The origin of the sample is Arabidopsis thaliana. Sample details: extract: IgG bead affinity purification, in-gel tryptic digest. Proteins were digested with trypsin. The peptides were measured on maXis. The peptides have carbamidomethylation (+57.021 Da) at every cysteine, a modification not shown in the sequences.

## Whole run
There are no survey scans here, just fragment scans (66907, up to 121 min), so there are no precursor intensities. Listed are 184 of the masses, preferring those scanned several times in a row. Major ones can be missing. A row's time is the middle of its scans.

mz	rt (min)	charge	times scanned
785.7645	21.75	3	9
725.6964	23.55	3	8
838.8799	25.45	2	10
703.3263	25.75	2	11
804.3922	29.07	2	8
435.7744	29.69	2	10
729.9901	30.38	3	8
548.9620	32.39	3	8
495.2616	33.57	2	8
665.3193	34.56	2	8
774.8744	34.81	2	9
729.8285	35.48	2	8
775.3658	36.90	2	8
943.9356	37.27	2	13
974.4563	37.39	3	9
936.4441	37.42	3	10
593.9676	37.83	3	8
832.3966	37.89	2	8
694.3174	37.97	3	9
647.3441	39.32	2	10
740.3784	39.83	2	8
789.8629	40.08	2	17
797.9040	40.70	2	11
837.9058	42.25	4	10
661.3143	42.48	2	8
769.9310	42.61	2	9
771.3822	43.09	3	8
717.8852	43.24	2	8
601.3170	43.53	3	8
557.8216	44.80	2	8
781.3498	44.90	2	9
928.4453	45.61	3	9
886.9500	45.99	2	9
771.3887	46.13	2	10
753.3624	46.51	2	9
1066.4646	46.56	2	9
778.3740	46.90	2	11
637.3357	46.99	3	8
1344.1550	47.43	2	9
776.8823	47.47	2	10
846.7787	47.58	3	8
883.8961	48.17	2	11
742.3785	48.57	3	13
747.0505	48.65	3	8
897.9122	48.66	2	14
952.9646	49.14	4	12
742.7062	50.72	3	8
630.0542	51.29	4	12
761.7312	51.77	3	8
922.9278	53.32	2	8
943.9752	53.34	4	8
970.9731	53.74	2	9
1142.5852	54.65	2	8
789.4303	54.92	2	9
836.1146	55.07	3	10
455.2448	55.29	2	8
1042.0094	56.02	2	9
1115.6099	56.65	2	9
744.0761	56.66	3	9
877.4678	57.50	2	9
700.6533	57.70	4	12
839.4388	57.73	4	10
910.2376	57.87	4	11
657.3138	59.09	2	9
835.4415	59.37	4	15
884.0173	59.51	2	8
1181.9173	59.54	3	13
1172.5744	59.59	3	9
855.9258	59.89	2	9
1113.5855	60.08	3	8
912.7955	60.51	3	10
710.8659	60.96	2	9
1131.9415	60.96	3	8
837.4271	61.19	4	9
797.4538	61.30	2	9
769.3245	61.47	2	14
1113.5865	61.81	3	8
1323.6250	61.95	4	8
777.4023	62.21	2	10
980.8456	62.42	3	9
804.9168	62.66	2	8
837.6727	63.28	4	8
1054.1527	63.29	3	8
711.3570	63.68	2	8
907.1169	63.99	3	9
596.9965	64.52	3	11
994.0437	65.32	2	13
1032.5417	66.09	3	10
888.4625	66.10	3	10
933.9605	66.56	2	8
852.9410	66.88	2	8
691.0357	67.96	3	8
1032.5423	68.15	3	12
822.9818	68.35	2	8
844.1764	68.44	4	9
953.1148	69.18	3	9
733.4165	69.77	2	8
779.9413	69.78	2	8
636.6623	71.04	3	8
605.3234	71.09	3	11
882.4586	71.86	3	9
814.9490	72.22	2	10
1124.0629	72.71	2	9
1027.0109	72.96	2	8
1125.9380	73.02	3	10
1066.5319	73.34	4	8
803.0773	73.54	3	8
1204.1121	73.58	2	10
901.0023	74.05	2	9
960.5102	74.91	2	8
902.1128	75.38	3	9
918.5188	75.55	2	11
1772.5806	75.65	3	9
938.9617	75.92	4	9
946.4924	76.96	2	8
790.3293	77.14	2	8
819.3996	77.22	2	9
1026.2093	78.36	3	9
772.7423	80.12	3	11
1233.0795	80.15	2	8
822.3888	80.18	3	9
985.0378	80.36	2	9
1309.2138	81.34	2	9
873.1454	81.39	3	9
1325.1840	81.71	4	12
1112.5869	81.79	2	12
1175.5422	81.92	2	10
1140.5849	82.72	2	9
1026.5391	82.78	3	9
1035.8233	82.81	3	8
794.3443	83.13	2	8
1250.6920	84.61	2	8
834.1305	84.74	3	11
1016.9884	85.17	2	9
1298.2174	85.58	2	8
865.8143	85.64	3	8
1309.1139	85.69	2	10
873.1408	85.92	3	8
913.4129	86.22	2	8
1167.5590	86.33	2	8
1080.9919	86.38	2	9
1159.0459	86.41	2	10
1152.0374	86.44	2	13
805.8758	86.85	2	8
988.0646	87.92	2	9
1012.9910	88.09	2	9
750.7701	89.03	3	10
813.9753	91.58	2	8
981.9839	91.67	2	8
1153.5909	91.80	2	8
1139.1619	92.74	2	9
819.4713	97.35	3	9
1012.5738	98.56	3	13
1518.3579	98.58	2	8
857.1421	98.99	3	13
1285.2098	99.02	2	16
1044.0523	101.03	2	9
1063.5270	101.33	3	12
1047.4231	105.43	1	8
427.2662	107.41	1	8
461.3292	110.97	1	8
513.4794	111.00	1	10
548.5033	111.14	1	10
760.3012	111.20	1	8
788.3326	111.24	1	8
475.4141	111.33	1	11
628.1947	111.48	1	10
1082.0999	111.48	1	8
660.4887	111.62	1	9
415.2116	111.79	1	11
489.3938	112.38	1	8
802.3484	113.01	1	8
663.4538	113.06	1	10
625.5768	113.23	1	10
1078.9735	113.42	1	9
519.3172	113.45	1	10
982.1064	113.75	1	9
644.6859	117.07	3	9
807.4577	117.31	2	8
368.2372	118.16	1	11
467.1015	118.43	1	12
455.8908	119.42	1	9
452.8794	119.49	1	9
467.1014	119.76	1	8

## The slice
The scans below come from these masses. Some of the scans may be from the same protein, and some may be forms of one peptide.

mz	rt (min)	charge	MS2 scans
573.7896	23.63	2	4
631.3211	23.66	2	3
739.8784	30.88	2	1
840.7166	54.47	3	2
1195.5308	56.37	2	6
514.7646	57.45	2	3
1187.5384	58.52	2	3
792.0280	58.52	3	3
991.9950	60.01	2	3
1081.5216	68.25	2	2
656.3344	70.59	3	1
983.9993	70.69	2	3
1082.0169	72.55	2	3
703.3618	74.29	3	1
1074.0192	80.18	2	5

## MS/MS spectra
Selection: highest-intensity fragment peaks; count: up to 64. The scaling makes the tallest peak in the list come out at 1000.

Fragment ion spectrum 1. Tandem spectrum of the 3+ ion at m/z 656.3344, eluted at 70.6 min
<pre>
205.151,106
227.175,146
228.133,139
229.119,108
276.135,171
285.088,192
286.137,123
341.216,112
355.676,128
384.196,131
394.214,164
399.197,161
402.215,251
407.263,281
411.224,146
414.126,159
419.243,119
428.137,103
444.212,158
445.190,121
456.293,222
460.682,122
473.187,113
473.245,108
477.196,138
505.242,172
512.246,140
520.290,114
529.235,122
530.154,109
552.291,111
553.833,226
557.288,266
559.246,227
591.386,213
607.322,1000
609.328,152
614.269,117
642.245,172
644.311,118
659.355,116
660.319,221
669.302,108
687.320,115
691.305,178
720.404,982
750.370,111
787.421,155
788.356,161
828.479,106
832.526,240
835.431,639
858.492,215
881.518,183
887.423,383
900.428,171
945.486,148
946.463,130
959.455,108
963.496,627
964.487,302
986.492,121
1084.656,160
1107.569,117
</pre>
Peak identities: 419.243 y3 | 520.290 y4 | 607.322 y5 | 720.404 y6 | 835.431 y7 | 963.496 y8 | 286.137 b3 | 402.215 y3-NH3 | 945.486 y8-H2O | 946.463 y8-NH3 | 473.245 y8-H2O²⁺ | 559.246 b6-H2O | 887.423 b9-H2O | 986.492 b10-H2O
Interpretation: IGDGSFQVTVQDISTMLR
Confidence in the match: fairly confident

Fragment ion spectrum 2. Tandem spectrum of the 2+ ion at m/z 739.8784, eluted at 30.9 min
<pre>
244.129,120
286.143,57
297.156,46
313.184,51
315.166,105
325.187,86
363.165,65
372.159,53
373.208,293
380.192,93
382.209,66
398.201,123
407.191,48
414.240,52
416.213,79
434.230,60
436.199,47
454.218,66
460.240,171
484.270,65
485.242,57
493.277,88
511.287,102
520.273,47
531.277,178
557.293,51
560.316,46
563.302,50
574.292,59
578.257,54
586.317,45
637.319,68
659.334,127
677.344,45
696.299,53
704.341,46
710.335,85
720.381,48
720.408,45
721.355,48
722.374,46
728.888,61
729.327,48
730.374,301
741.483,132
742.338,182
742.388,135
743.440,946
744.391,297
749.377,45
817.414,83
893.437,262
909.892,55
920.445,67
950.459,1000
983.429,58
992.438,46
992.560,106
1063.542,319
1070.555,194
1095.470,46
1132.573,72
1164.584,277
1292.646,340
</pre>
Peak identities: 373.208 y3 | 460.240 y4 | 531.277 y5 | 659.334 y6 | 730.374 y7 | 893.437 y8 | 950.459 y9 | 1063.542 y10 | 1164.584 y11 | 1292.646 y13 | 244.129 b3 | 315.166 b4 | 416.213 b5 | 586.317 b7 | 749.377 b8 | 297.156 b4-H2O | 398.201 b5-H2O | 511.287 b6-H2O | 363.165 int(YAQ)
Interpretation: SVGATLGYAQASPEK
Confidence in the match: confident

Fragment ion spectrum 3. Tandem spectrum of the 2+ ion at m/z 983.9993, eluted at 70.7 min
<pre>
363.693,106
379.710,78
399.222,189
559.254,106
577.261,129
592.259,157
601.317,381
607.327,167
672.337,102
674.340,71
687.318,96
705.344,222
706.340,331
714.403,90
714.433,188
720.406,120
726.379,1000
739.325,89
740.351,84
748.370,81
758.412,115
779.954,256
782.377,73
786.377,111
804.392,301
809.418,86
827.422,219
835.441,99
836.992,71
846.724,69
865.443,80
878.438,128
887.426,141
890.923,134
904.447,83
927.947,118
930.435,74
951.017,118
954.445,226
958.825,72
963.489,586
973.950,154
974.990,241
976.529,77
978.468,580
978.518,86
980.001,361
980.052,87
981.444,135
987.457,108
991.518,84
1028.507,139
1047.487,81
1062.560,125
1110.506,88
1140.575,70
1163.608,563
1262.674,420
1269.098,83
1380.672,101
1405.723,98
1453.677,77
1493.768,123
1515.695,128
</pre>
The same neutral mass as scan 1, at another charge and at about the same time. The peaks in common include that scan's y5, y6, y7 and y8.
Peak identities: 607.327 y5 | 720.406 y6 | 835.441 y7 | 963.489 y8 | 1062.560 y9 | 1163.608 y10 | 1262.674 y11 | 577.261 b6 | 804.392 b8 | 559.254 b6-H2O | 786.377 b8-H2O | 887.426 b9-H2O | 974.990 precursor-H2O²⁺
Interpretation: IGDGSFQVTVQDISTMLR
Confidence in the match: fairly confident

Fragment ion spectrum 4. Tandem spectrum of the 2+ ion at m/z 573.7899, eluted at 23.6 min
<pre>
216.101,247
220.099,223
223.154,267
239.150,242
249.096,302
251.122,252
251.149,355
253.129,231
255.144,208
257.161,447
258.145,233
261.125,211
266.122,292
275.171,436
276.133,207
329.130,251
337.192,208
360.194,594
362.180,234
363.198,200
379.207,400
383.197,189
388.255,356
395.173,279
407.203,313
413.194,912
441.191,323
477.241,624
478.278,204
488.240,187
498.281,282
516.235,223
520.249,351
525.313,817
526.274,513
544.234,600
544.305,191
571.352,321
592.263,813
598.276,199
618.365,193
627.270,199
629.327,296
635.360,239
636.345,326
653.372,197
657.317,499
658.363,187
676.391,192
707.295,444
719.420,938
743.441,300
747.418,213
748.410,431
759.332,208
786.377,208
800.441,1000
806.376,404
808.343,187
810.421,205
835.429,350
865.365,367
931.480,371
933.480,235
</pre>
Peak identities: 275.171 y2 | 388.255 y3 | 525.313 y4 | 653.372 y5 | 800.441 y6 | 931.480 y7 | 257.161 y2-H2O | 258.145 y2-NH3 | 636.345 y5-NH3 | 329.130 b3-H2O | 379.207 int(QHI) | 413.194 int(FQH) | 526.274 int(FQHI) | 544.234 int(MFQH)
Interpretation: NTMFQHIQK
Confidence in the match: confident

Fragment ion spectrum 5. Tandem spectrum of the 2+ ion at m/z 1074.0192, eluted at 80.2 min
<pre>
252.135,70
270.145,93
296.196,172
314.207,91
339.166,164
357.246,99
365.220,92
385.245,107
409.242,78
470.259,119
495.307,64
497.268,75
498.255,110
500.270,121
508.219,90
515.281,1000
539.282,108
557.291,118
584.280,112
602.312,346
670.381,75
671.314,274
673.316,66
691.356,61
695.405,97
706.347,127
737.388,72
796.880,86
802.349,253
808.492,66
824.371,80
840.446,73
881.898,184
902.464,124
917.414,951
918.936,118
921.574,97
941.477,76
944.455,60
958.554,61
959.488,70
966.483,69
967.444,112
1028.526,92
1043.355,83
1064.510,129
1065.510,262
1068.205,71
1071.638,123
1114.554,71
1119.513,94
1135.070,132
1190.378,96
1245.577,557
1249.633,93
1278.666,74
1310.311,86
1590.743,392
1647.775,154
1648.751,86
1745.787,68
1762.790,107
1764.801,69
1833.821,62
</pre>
Peak identities: 584.280 y4 | 671.314 y5 | 802.349 y6 | 1028.526 y8 | 1245.577 y10 | 1590.743 y13 | 1647.775 y14 | 1762.790 y15 | 881.898 y15²⁺ | 1833.821 y16 | 917.414 y16²⁺ | 314.207 b3 | 385.245 b4 | 500.270 b5 | 557.291 b6 | 902.464 b9 | 959.488 b10 | 1119.513 b11 | 1745.787 y15-NH3 | 296.196 b3-H2O | 539.282 b6-H2O | 737.388 b8-H2O | 941.477 b10-H2O | 357.246 a4 | 1065.510 precursor-NH3²⁺
Interpretation: ITVAN(deam)GPTFGCILMSDFFR
Confidence in the match: confident

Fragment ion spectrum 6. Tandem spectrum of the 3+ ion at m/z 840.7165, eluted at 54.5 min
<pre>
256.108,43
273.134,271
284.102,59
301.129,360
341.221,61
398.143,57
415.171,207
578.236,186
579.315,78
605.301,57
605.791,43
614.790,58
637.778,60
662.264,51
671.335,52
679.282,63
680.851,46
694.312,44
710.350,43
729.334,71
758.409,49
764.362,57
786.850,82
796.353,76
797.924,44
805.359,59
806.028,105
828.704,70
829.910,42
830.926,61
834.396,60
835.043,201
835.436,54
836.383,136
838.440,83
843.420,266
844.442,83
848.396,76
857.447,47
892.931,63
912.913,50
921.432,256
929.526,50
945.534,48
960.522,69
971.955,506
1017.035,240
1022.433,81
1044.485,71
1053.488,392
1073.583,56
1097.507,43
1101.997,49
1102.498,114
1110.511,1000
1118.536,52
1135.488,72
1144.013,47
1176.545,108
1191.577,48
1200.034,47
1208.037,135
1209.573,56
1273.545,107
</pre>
Peak identities: 836.383 y7 | 1022.433 y9 | 1273.545 y11 | 729.334 y13²⁺ | 786.850 y14²⁺ | 892.931 y16²⁺ | 921.432 y17²⁺ | 971.955 y18²⁺ | 1053.488 y19²⁺ | 1110.511 y20²⁺ | 301.129 b2 | 415.171 b3 | 578.236 b4 | 679.282 b5 | 912.913 y17-NH3²⁺ | 1044.485 y19-H2O²⁺ | 1101.997 y20-NH3²⁺ | 284.102 b2-NH3 | 398.143 b3-NH3 | 662.264 b5-NH3 | 273.134 a2 | 835.043 precursor-NH3³⁺ | 1102.498 y20-NH3²⁺+i
Interpretation: NWNYTGLVDAIHNGEGNCWTAK
Confidence in the match: fairly confident

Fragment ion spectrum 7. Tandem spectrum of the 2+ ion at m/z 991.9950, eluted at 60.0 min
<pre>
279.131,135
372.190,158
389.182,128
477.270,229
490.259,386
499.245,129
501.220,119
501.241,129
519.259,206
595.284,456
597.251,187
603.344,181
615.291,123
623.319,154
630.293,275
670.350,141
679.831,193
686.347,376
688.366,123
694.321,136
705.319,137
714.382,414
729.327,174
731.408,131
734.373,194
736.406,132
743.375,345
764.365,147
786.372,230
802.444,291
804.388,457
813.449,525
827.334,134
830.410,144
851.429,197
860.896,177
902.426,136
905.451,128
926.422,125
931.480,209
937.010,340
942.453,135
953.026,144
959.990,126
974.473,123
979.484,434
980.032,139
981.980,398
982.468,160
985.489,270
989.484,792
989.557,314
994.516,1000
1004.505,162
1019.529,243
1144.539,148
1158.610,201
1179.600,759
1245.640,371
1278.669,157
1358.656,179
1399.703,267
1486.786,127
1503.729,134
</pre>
Relative to scan 3, the neutral mass is about 15.99 Da heavier. Recurring here: scan 3's b8. Moved by the same mass: scan 3's y5 to 623.319, y6 to 736.406, y7 to 851.429, y8 to 979.484, y10 to 1179.600.
Peak identities: 623.319 y5 | 736.406 y6 | 851.429 y7 | 979.484 y8 | 1179.600 y10 | 1278.669 y11 | 705.319 b7 | 804.388 b8 | 1004.505 b10 | 519.259 y4-NH3 | 786.372 b8-H2O | 959.990 precursor-CH4SO²⁺
Interpretation: IGDGSFQVTVQDISTM(ox)LR
Confidence in the match: fairly confident

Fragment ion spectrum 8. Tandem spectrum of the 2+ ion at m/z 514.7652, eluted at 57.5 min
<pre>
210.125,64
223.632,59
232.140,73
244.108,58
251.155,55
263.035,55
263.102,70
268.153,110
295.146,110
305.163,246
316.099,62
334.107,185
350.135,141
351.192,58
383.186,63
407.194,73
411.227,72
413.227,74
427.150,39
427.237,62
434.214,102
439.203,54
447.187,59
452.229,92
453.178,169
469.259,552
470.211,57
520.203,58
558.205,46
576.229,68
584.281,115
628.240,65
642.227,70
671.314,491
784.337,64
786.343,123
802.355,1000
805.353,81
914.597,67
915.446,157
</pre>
Compared with scan 5, the neutral mass is about 1118.51 Da lighter. The peaks in common include that scan's y4, y5 and y6.
Peak identities: 469.259 y3 | 584.281 y4 | 671.314 y5 | 802.355 y6 | 915.446 y7 | 305.163 y2-NH3 | 452.229 y3-NH3 | 784.337 y6-H2O | 427.237 b4-H2O | 263.102 int(DF) | 295.146 int(FF) | 334.107 int(MSD) | 350.135 int(SDF) | 447.187 int(LMSD)
Interpretation: ILMSDFFR
Confidence in the match: confident

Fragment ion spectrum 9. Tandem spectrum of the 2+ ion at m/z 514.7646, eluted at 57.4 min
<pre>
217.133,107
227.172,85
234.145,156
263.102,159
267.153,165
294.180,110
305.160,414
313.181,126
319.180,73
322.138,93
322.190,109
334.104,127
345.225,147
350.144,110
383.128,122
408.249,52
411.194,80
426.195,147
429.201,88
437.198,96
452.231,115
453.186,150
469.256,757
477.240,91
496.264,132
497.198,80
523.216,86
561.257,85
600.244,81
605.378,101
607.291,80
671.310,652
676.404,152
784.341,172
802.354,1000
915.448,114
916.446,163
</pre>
Same precursor as scan 8 and at about the same time. Recurring here: that scan's y3, y5, y6 and y7.
Peak identities: 322.190 y2 | 469.256 y3 | 671.310 y5 | 802.354 y6 | 915.448 y7 | 227.172 b2 | 305.160 y2-NH3 | 452.231 y3-NH3 | 784.341 y6-H2O | 263.102 int(DF) | 334.104 int(MSD)
Interpretation: ILMSDFFR
Confidence in the match: confident

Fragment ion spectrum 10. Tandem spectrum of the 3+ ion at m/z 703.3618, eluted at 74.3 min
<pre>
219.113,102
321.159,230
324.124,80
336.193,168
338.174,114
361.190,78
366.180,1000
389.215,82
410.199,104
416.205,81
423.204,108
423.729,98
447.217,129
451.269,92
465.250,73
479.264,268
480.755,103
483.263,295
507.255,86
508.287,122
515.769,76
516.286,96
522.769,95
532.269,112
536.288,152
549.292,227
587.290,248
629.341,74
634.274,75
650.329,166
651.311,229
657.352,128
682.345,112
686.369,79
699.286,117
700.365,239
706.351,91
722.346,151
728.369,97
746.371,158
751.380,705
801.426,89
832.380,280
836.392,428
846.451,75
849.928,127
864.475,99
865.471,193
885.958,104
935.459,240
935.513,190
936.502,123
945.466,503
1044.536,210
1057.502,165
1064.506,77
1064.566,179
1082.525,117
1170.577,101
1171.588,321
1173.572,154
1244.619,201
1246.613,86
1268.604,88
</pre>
Peak identities: none made
Interpretation: unidentified

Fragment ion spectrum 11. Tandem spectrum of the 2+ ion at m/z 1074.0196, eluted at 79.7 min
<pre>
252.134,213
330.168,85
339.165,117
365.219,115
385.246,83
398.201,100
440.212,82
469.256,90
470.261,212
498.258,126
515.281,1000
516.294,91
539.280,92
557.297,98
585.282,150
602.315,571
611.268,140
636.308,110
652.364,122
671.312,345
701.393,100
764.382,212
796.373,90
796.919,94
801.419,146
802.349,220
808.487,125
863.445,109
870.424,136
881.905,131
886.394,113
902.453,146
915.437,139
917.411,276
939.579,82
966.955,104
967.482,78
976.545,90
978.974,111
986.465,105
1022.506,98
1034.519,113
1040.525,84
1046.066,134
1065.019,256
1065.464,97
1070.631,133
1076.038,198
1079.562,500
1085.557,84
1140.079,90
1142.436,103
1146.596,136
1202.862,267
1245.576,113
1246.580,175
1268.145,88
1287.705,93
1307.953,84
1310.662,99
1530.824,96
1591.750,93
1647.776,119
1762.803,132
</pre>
The same precursor as scan 5 and at about the same time. Shared peaks include that scan's b9, y5, y6, y10, y14, y15, y15²⁺ and y16²⁺.
Peak identities: 469.256 y3 | 671.312 y5 | 802.349 y6 | 915.437 y7 | 1245.576 y10 | 1647.776 y14 | 1762.803 y15 | 881.905 y15²⁺ | 917.411 y16²⁺ | 966.955 y17²⁺ | 385.246 b4 | 557.297 b6 | 902.453 b9 | 539.280 b6-H2O | 1065.019 precursor-H2O²⁺
Interpretation: ITVAN(deam)GPTFGCILMSDFFR
Confidence in the match: fairly confident

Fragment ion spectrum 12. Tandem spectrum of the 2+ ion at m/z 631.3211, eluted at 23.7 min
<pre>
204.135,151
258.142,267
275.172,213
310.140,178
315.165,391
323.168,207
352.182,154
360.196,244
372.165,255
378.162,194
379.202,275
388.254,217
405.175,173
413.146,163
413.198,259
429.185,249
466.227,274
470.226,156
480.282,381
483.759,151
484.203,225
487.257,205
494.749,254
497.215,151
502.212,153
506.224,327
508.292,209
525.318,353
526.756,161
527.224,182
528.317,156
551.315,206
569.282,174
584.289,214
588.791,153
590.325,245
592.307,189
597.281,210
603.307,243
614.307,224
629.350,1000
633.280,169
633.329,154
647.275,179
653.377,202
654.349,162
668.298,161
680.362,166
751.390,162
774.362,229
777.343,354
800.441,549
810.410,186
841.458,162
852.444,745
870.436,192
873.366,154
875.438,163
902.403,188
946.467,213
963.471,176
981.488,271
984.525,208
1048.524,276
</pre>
Relative to scan 4, the neutral mass is about 115.06 Da heavier. The peaks in common include that scan's y2, y3, y4, y5 and y6.
Peak identities: 275.172 y2 | 388.254 y3 | 525.318 y4 | 653.377 y5 | 800.441 y6 | 1048.524 y8 | 315.165 b3 | 258.142 y2-NH3 | 508.292 y4-NH3 | 984.525 y8-CH4SO | 429.185 b7-NH3²⁺
Interpretation: VNTM(ox)FQHIQK
Confidence in the match: confident

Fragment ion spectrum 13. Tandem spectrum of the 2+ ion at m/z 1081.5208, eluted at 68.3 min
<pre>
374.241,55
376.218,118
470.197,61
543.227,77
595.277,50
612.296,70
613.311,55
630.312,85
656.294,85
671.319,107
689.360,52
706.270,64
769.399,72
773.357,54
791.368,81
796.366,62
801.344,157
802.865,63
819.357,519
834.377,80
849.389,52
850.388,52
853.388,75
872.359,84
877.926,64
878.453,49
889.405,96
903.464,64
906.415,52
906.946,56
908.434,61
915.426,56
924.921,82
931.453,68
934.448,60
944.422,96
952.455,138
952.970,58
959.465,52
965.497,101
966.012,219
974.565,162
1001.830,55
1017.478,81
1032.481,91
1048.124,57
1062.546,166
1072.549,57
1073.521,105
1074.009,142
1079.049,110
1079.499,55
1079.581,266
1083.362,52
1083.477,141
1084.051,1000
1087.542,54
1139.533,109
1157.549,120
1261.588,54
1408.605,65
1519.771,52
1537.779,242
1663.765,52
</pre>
Compared with scan 11, the neutral mass is about 15.00 Da heavier. The peaks in common include that scan's y5. Shifted by that mass, divided by the ion's charge: that scan's y15²⁺ to 889.405, y16²⁺ to 924.921.
Peak identities: 671.319 y5 | 1261.588 y10 | 1663.765 y14 | 889.405 y15²⁺ | 924.921 y16²⁺
Interpretation: ITVANGPTFGCILM(ox)SDFFR
Confidence in the match: fairly confident

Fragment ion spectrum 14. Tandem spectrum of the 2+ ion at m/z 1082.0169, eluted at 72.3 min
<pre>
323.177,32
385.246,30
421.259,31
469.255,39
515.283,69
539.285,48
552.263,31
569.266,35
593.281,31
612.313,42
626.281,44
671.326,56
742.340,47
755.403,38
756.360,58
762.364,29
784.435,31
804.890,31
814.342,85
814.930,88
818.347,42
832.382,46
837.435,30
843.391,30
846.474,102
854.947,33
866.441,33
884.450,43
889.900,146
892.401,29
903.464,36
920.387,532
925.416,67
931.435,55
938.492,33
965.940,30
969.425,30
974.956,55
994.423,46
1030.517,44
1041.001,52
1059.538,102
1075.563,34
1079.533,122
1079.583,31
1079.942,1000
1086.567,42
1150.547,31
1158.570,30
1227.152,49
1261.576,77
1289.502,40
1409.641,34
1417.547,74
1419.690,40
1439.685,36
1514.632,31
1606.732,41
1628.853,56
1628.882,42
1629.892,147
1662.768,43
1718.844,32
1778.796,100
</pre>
Relative to scan 13, this peptide measures about 0.99 Da heavier. Shared peaks include scan 13's y5 and y10. Shifted by that mass, divided by the ion's charge: that scan's y15²⁺ to 889.900, y16²⁺ to 925.416.
Peak identities: 469.255 y3 | 671.326 y5 | 818.347 y6 | 931.435 y7 | 1261.576 y10 | 1606.732 y13 | 832.382 y14²⁺ | 1778.796 y15 | 889.900 y15²⁺ | 925.416 y16²⁺ | 974.956 y17²⁺ | 385.246 b4 | 755.403 b8 | 965.940 y17-H2O²⁺ | 539.285 b6-H2O | 884.450 b9-H2O
Interpretation: ITVAN(deam)GPTFGCILM(ox)SDFFR
Confidence in the match: confident

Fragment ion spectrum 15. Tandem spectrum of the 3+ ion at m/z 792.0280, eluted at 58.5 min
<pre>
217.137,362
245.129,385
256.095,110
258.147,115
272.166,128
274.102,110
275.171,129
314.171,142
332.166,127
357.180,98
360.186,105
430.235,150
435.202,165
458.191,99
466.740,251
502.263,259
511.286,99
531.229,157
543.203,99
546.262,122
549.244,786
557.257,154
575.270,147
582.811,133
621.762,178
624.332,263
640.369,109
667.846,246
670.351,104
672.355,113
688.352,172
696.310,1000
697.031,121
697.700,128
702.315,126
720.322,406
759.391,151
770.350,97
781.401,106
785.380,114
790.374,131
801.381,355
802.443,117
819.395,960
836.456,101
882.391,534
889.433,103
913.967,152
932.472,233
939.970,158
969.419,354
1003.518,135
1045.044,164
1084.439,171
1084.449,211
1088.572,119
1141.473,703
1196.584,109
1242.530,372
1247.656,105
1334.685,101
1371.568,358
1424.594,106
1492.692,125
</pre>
Peak identities: 275.171 y2 | 435.202 y3 | 549.244 y4 | 696.310 y5 | 882.391 y6 | 969.419 y7 | 1084.449 y8 | 1141.473 y9 | 1242.530 y10 | 621.762 y10²⁺ | 1371.568 y11 | 245.129 b2 | 332.166 b3 | 720.322 b7 | 819.395 b8 | 932.472 b9 | 1003.518 b10 | 1492.692 b15 | 258.147 y2-NH3 | 1424.594 y12-H2O | 702.315 b7-H2O | 801.381 b8-H2O | 217.137 a2 | 256.095 int(TGD-H2O) | 274.102 int(TGD) | 314.171 int(IAE)
Interpretation: MLSSETAVIAETGDSWFNCQK
Confidence in the match: confident

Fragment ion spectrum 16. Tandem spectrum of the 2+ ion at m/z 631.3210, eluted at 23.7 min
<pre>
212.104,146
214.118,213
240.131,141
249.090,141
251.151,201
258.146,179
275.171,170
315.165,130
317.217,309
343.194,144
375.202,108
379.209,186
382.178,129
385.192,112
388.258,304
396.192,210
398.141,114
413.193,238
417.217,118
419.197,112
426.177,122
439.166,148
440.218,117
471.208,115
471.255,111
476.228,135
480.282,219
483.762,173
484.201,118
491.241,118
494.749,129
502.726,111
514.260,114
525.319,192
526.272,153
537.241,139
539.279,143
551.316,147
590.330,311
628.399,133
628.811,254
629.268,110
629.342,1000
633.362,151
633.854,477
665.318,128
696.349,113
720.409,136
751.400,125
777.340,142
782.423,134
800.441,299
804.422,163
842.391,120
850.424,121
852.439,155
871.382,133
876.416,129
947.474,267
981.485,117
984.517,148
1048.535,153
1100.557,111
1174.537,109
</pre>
The same precursor as scan 12 and at about the same time. The peaks in common include scan 12's b3, y2, y3, y4, y6 and y8.
Peak identities: 275.171 y2 | 388.258 y3 | 525.319 y4 | 800.441 y6 | 947.474 y7 | 1048.535 y8 | 214.118 b2 | 315.165 b3 | 258.146 y2-NH3
Interpretation: VNTM(ox)FQHIQK
Confidence in the match: confident

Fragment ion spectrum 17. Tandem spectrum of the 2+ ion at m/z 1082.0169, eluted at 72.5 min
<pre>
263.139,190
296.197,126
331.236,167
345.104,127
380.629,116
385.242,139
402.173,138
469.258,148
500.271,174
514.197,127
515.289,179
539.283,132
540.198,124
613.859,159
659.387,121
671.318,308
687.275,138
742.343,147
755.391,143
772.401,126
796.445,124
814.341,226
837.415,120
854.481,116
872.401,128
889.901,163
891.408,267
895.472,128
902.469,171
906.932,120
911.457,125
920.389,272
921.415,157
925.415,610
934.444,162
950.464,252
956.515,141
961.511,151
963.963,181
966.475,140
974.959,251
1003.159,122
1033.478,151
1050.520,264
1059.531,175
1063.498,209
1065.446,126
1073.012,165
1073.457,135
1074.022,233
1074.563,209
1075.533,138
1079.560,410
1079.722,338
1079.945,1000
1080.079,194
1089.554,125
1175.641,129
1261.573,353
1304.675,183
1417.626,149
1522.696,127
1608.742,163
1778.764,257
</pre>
Same precursor as scan 14 and at about the same time. Shared peaks include scan 14's b8, y3, y5, y10, y15, y15²⁺, y16²⁺ and y17²⁺.
Peak identities: 469.258 y3 | 671.318 y5 | 1261.573 y10 | 1778.764 y15 | 889.901 y15²⁺ | 925.415 y16²⁺ | 974.959 y17²⁺ | 385.242 b4 | 500.271 b5 | 755.391 b8 | 902.469 b9 | 296.197 b3-H2O | 539.283 b6-H2O | 1073.012 precursor-H2O²⁺
Interpretation: ITVAN(deam)GPTFGCILM(ox)SDFFR
Confidence in the match: leaning

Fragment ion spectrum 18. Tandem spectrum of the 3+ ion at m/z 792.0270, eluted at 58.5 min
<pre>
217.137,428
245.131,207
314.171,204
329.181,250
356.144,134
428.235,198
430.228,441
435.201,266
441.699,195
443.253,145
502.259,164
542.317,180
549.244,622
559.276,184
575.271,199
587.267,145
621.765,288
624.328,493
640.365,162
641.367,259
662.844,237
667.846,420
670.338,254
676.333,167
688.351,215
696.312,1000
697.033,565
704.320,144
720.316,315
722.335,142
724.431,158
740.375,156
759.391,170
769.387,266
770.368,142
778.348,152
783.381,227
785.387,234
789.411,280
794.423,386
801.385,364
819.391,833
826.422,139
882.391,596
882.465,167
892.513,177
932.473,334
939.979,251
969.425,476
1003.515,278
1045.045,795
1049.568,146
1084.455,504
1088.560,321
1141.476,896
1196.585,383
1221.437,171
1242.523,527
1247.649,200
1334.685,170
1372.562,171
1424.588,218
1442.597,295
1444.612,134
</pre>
The same precursor as scan 15 and at about the same time. Shared peaks include that scan's y4, y5, y6, y7, y8, y9, y10 and y10²⁺.
Peak identities: 435.201 y3 | 549.244 y4 | 696.312 y5 | 882.391 y6 | 441.699 y6²⁺ | 969.425 y7 | 1084.455 y8 | 1141.476 y9 | 1242.523 y10 | 621.765 y10²⁺ | 1442.597 y12 | 778.348 y13²⁺ | 245.131 b2 | 720.316 b7 | 819.391 b8 | 932.473 b9 | 1003.515 b10 | 1424.588 y12-H2O | 801.385 b8-H2O | 217.137 a2 | 314.171 int(IAE)
Interpretation: MLSSETAVIAETGDSWFNCQK
Confidence in the match: confident

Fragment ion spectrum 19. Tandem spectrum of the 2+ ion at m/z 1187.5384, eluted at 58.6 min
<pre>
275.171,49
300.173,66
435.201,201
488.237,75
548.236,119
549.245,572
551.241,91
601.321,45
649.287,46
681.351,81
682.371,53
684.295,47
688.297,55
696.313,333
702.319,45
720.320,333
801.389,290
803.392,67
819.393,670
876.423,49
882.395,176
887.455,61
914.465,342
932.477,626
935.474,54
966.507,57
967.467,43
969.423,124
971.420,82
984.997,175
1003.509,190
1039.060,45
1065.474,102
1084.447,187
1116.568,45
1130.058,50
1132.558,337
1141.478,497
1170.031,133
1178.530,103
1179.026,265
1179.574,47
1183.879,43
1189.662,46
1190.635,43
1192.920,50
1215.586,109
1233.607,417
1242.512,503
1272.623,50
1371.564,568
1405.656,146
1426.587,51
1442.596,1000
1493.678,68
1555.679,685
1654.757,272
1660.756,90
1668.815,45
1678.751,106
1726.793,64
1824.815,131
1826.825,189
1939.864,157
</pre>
Same neutral mass as scan 15, at another charge and at about the same time. Recurring here: scan 15's y4, y5, y6, y7, y8, y9, y10 and y11.
Peak identities: 275.171 y2 | 435.201 y3 | 549.245 y4 | 696.313 y5 | 882.395 y6 | 969.423 y7 | 1084.447 y8 | 1141.478 y9 | 1242.512 y10 | 1371.564 y11 | 1442.596 y12 | 1555.679 y13 | 1654.757 y14 | 1826.825 y16 | 1065.474 y19²⁺ | 548.236 b5 | 649.287 b6 | 720.320 b7 | 819.393 b8 | 932.477 b9 | 1003.509 b10 | 1132.558 b11 | 1233.607 b12 | 1405.656 b14 | 1678.751 b16 | 1939.864 b18 | 702.319 b7-H2O | 801.389 b8-H2O | 914.465 b9-H2O | 1215.586 b12-H2O | 1272.623 b13-H2O | 1660.756 b16-H2O | 1178.530 precursor-H2O²⁺ | 1179.026 precursor-NH3²⁺
Interpretation: MLSSETAVIAETGDSWFNCQK
Confidence in the match: confident

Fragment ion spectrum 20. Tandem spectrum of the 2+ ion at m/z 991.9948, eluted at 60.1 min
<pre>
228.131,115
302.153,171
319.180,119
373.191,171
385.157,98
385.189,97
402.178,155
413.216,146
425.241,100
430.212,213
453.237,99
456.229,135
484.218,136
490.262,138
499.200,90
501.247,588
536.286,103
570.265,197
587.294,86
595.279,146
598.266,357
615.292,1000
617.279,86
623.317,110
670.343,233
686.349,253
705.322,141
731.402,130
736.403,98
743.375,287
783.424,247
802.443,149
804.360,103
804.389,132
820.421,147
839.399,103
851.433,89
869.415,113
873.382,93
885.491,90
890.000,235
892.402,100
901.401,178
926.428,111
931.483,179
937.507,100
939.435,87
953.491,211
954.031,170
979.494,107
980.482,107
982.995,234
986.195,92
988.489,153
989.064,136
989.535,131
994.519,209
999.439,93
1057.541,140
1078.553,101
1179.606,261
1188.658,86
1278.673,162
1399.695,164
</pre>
The same precursor as scan 7 and at about the same time. The peaks in common include scan 7's b7, b8, y5, y6, y7, y8, y10 and y11.
Peak identities: 536.286 y4 | 623.317 y5 | 736.403 y6 | 851.433 y7 | 979.494 y8 | 1078.553 y9 | 1179.606 y10 | 1278.673 y11 | 705.322 b7 | 804.389 b8 | 982.995 precursor-H2O²⁺
Interpretation: IGDGSFQVTVQDISTM(ox)LR
Confidence in the match: fairly confident

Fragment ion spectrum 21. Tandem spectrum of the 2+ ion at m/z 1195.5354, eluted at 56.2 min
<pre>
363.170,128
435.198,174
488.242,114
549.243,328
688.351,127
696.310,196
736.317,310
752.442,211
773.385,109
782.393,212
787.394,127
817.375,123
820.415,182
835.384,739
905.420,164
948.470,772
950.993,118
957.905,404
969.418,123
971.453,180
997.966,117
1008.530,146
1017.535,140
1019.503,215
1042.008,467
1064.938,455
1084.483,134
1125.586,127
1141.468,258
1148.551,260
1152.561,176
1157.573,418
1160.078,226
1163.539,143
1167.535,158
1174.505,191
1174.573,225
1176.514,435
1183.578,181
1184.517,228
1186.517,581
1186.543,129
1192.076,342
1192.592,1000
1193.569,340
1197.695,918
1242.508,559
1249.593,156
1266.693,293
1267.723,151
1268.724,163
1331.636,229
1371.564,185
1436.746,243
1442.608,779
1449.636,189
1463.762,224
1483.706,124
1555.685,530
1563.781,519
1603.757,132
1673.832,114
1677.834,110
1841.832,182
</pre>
Relative to scan 19, the neutral mass is about 15.99 Da heavier. Recurring here: scan 19's y4, y5, y7, y9, y10, y11, y12 and y13. Moved by the same mass: that scan's b7 to 736.317, b8 to 835.384, b9 to 948.470, b10 to 1019.503, b11 to 1148.551.
Peak identities: 549.243 y4 | 696.310 y5 | 969.418 y7 | 1141.468 y9 | 1242.508 y10 | 1371.564 y11 | 1442.608 y12 | 1555.685 y13 | 736.317 b7 | 835.384 b8 | 948.470 b9 | 1019.503 b10 | 1148.551 b11 | 1249.593 b12 | 1841.832 b17 | 905.420 y16-NH3²⁺ | 817.375 b8-H2O | 1163.539 precursor-CH4SO²⁺ | 1186.543 precursor-H2O²⁺
Interpretation: M(ox)LSSETAVIAETGDSWFNCQK
Confidence in the match: confident

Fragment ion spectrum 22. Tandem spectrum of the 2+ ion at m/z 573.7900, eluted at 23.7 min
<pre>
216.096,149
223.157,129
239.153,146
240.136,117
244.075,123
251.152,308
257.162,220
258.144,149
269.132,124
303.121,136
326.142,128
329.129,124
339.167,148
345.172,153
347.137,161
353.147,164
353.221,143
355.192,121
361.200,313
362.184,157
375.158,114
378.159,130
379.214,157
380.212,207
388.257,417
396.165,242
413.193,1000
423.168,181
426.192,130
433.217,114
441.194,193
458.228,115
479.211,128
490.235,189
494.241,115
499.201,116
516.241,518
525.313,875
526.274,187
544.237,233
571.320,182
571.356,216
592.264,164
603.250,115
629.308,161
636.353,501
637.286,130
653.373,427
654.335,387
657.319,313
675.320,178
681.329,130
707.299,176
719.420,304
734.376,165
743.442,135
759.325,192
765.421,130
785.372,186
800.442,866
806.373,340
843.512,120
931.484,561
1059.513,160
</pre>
The same precursor as scan 4 and at about the same time. Recurring here: that scan's y3, y4, y5, y6 and y7.
Peak identities: 388.257 y3 | 525.313 y4 | 653.373 y5 | 800.442 y6 | 931.484 y7 | 216.096 b2 | 347.137 b3 | 759.325 b6 | 257.162 y2-H2O | 258.144 y2-NH3 | 636.353 y5-NH3 | 329.129 b3-H2O | 413.193 int(FQH) | 526.274 int(FQHI) | 544.237 int(MFQH)
Interpretation: NTMFQHIQK
Confidence in the match: confident

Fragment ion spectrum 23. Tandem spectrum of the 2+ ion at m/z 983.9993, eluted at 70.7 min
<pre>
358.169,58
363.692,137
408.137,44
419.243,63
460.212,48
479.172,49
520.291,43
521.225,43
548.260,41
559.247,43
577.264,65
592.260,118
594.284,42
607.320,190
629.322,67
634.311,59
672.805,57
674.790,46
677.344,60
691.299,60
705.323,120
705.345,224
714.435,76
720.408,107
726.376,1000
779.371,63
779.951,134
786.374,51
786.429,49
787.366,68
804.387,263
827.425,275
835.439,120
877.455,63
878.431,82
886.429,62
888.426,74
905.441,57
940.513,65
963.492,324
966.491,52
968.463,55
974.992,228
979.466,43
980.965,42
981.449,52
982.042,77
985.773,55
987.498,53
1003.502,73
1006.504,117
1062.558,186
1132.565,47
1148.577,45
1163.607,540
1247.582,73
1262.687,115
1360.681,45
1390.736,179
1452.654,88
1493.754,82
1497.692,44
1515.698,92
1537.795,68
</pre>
Same precursor as scan 3 and at about the same time. Recurring here: that scan's b8, y5, y6, y7, y8, y9, y10 and y11.
Peak identities: 419.243 y3 | 520.291 y4 | 607.320 y5 | 720.408 y6 | 835.439 y7 | 963.492 y8 | 1062.558 y9 | 1163.607 y10 | 1262.687 y11 | 1390.736 y12 | 1537.795 y13 | 577.264 b6 | 705.323 b7 | 804.387 b8 | 905.441 b9 | 1132.565 b11 | 1247.582 b12 | 1360.681 b13 | 559.247 b6-H2O | 786.374 b8-H2O | 787.366 b8-NH3 | 888.426 b9-NH3 | 974.992 precursor-H2O²⁺
Interpretation: IGDGSFQVTVQDISTMLR
Confidence in the match: confident

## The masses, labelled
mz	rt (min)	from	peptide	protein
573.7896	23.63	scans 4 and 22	NTMFQHIQK	PDC1
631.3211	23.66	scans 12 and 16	VNTM(ox)FQHIQK	PDC1
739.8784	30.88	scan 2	SVGATLGYAQASPEK	PDC1
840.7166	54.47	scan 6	NWNYTGLVDAIHNGEGNCWTAK	PDC1
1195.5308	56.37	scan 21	M(ox)LSSETAVIAETGDSWFNCQK	PDC1 (or a close relative)
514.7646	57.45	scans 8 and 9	ILMSDFFR	PDC1
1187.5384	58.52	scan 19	MLSSETAVIAETGDSWFNCQK	PDC1 (or a close relative)
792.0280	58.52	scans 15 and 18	MLSSETAVIAETGDSWFNCQK	PDC1 (or a close relative)
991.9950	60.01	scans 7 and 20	IGDGSFQVTVQDISTM(ox)LR	PDC1
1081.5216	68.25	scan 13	ITVANGPTFGCILM(ox)SDFFR	PDC1
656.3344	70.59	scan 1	IGDGSFQVTVQDISTMLR	PDC1
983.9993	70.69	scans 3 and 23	IGDGSFQVTVQDISTMLR	PDC1
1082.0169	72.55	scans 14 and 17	ITVAN(deam)GPTFGCILM(ox)SDFFR	PDC1
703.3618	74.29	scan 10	unassigned	-
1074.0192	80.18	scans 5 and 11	ITVAN(deam)GPTFGCILMSDFFR	PDC1

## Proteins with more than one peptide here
- Scans 1, 2, 3, 4, 5, 6, 7, 8, 9, 11, 12, 13, 14, 15, 16, 18, 19, 20, 21, 22 and 23: 8 peptides of Pyruvate decarboxylase 1 (PDC1, O82647). These scans cover residues 356-374, 411-441, 462-476, 482-499 and 530-551 of its 607 residues. 1 of the peptides could also come from a close relative. Scan 17 may belong here too.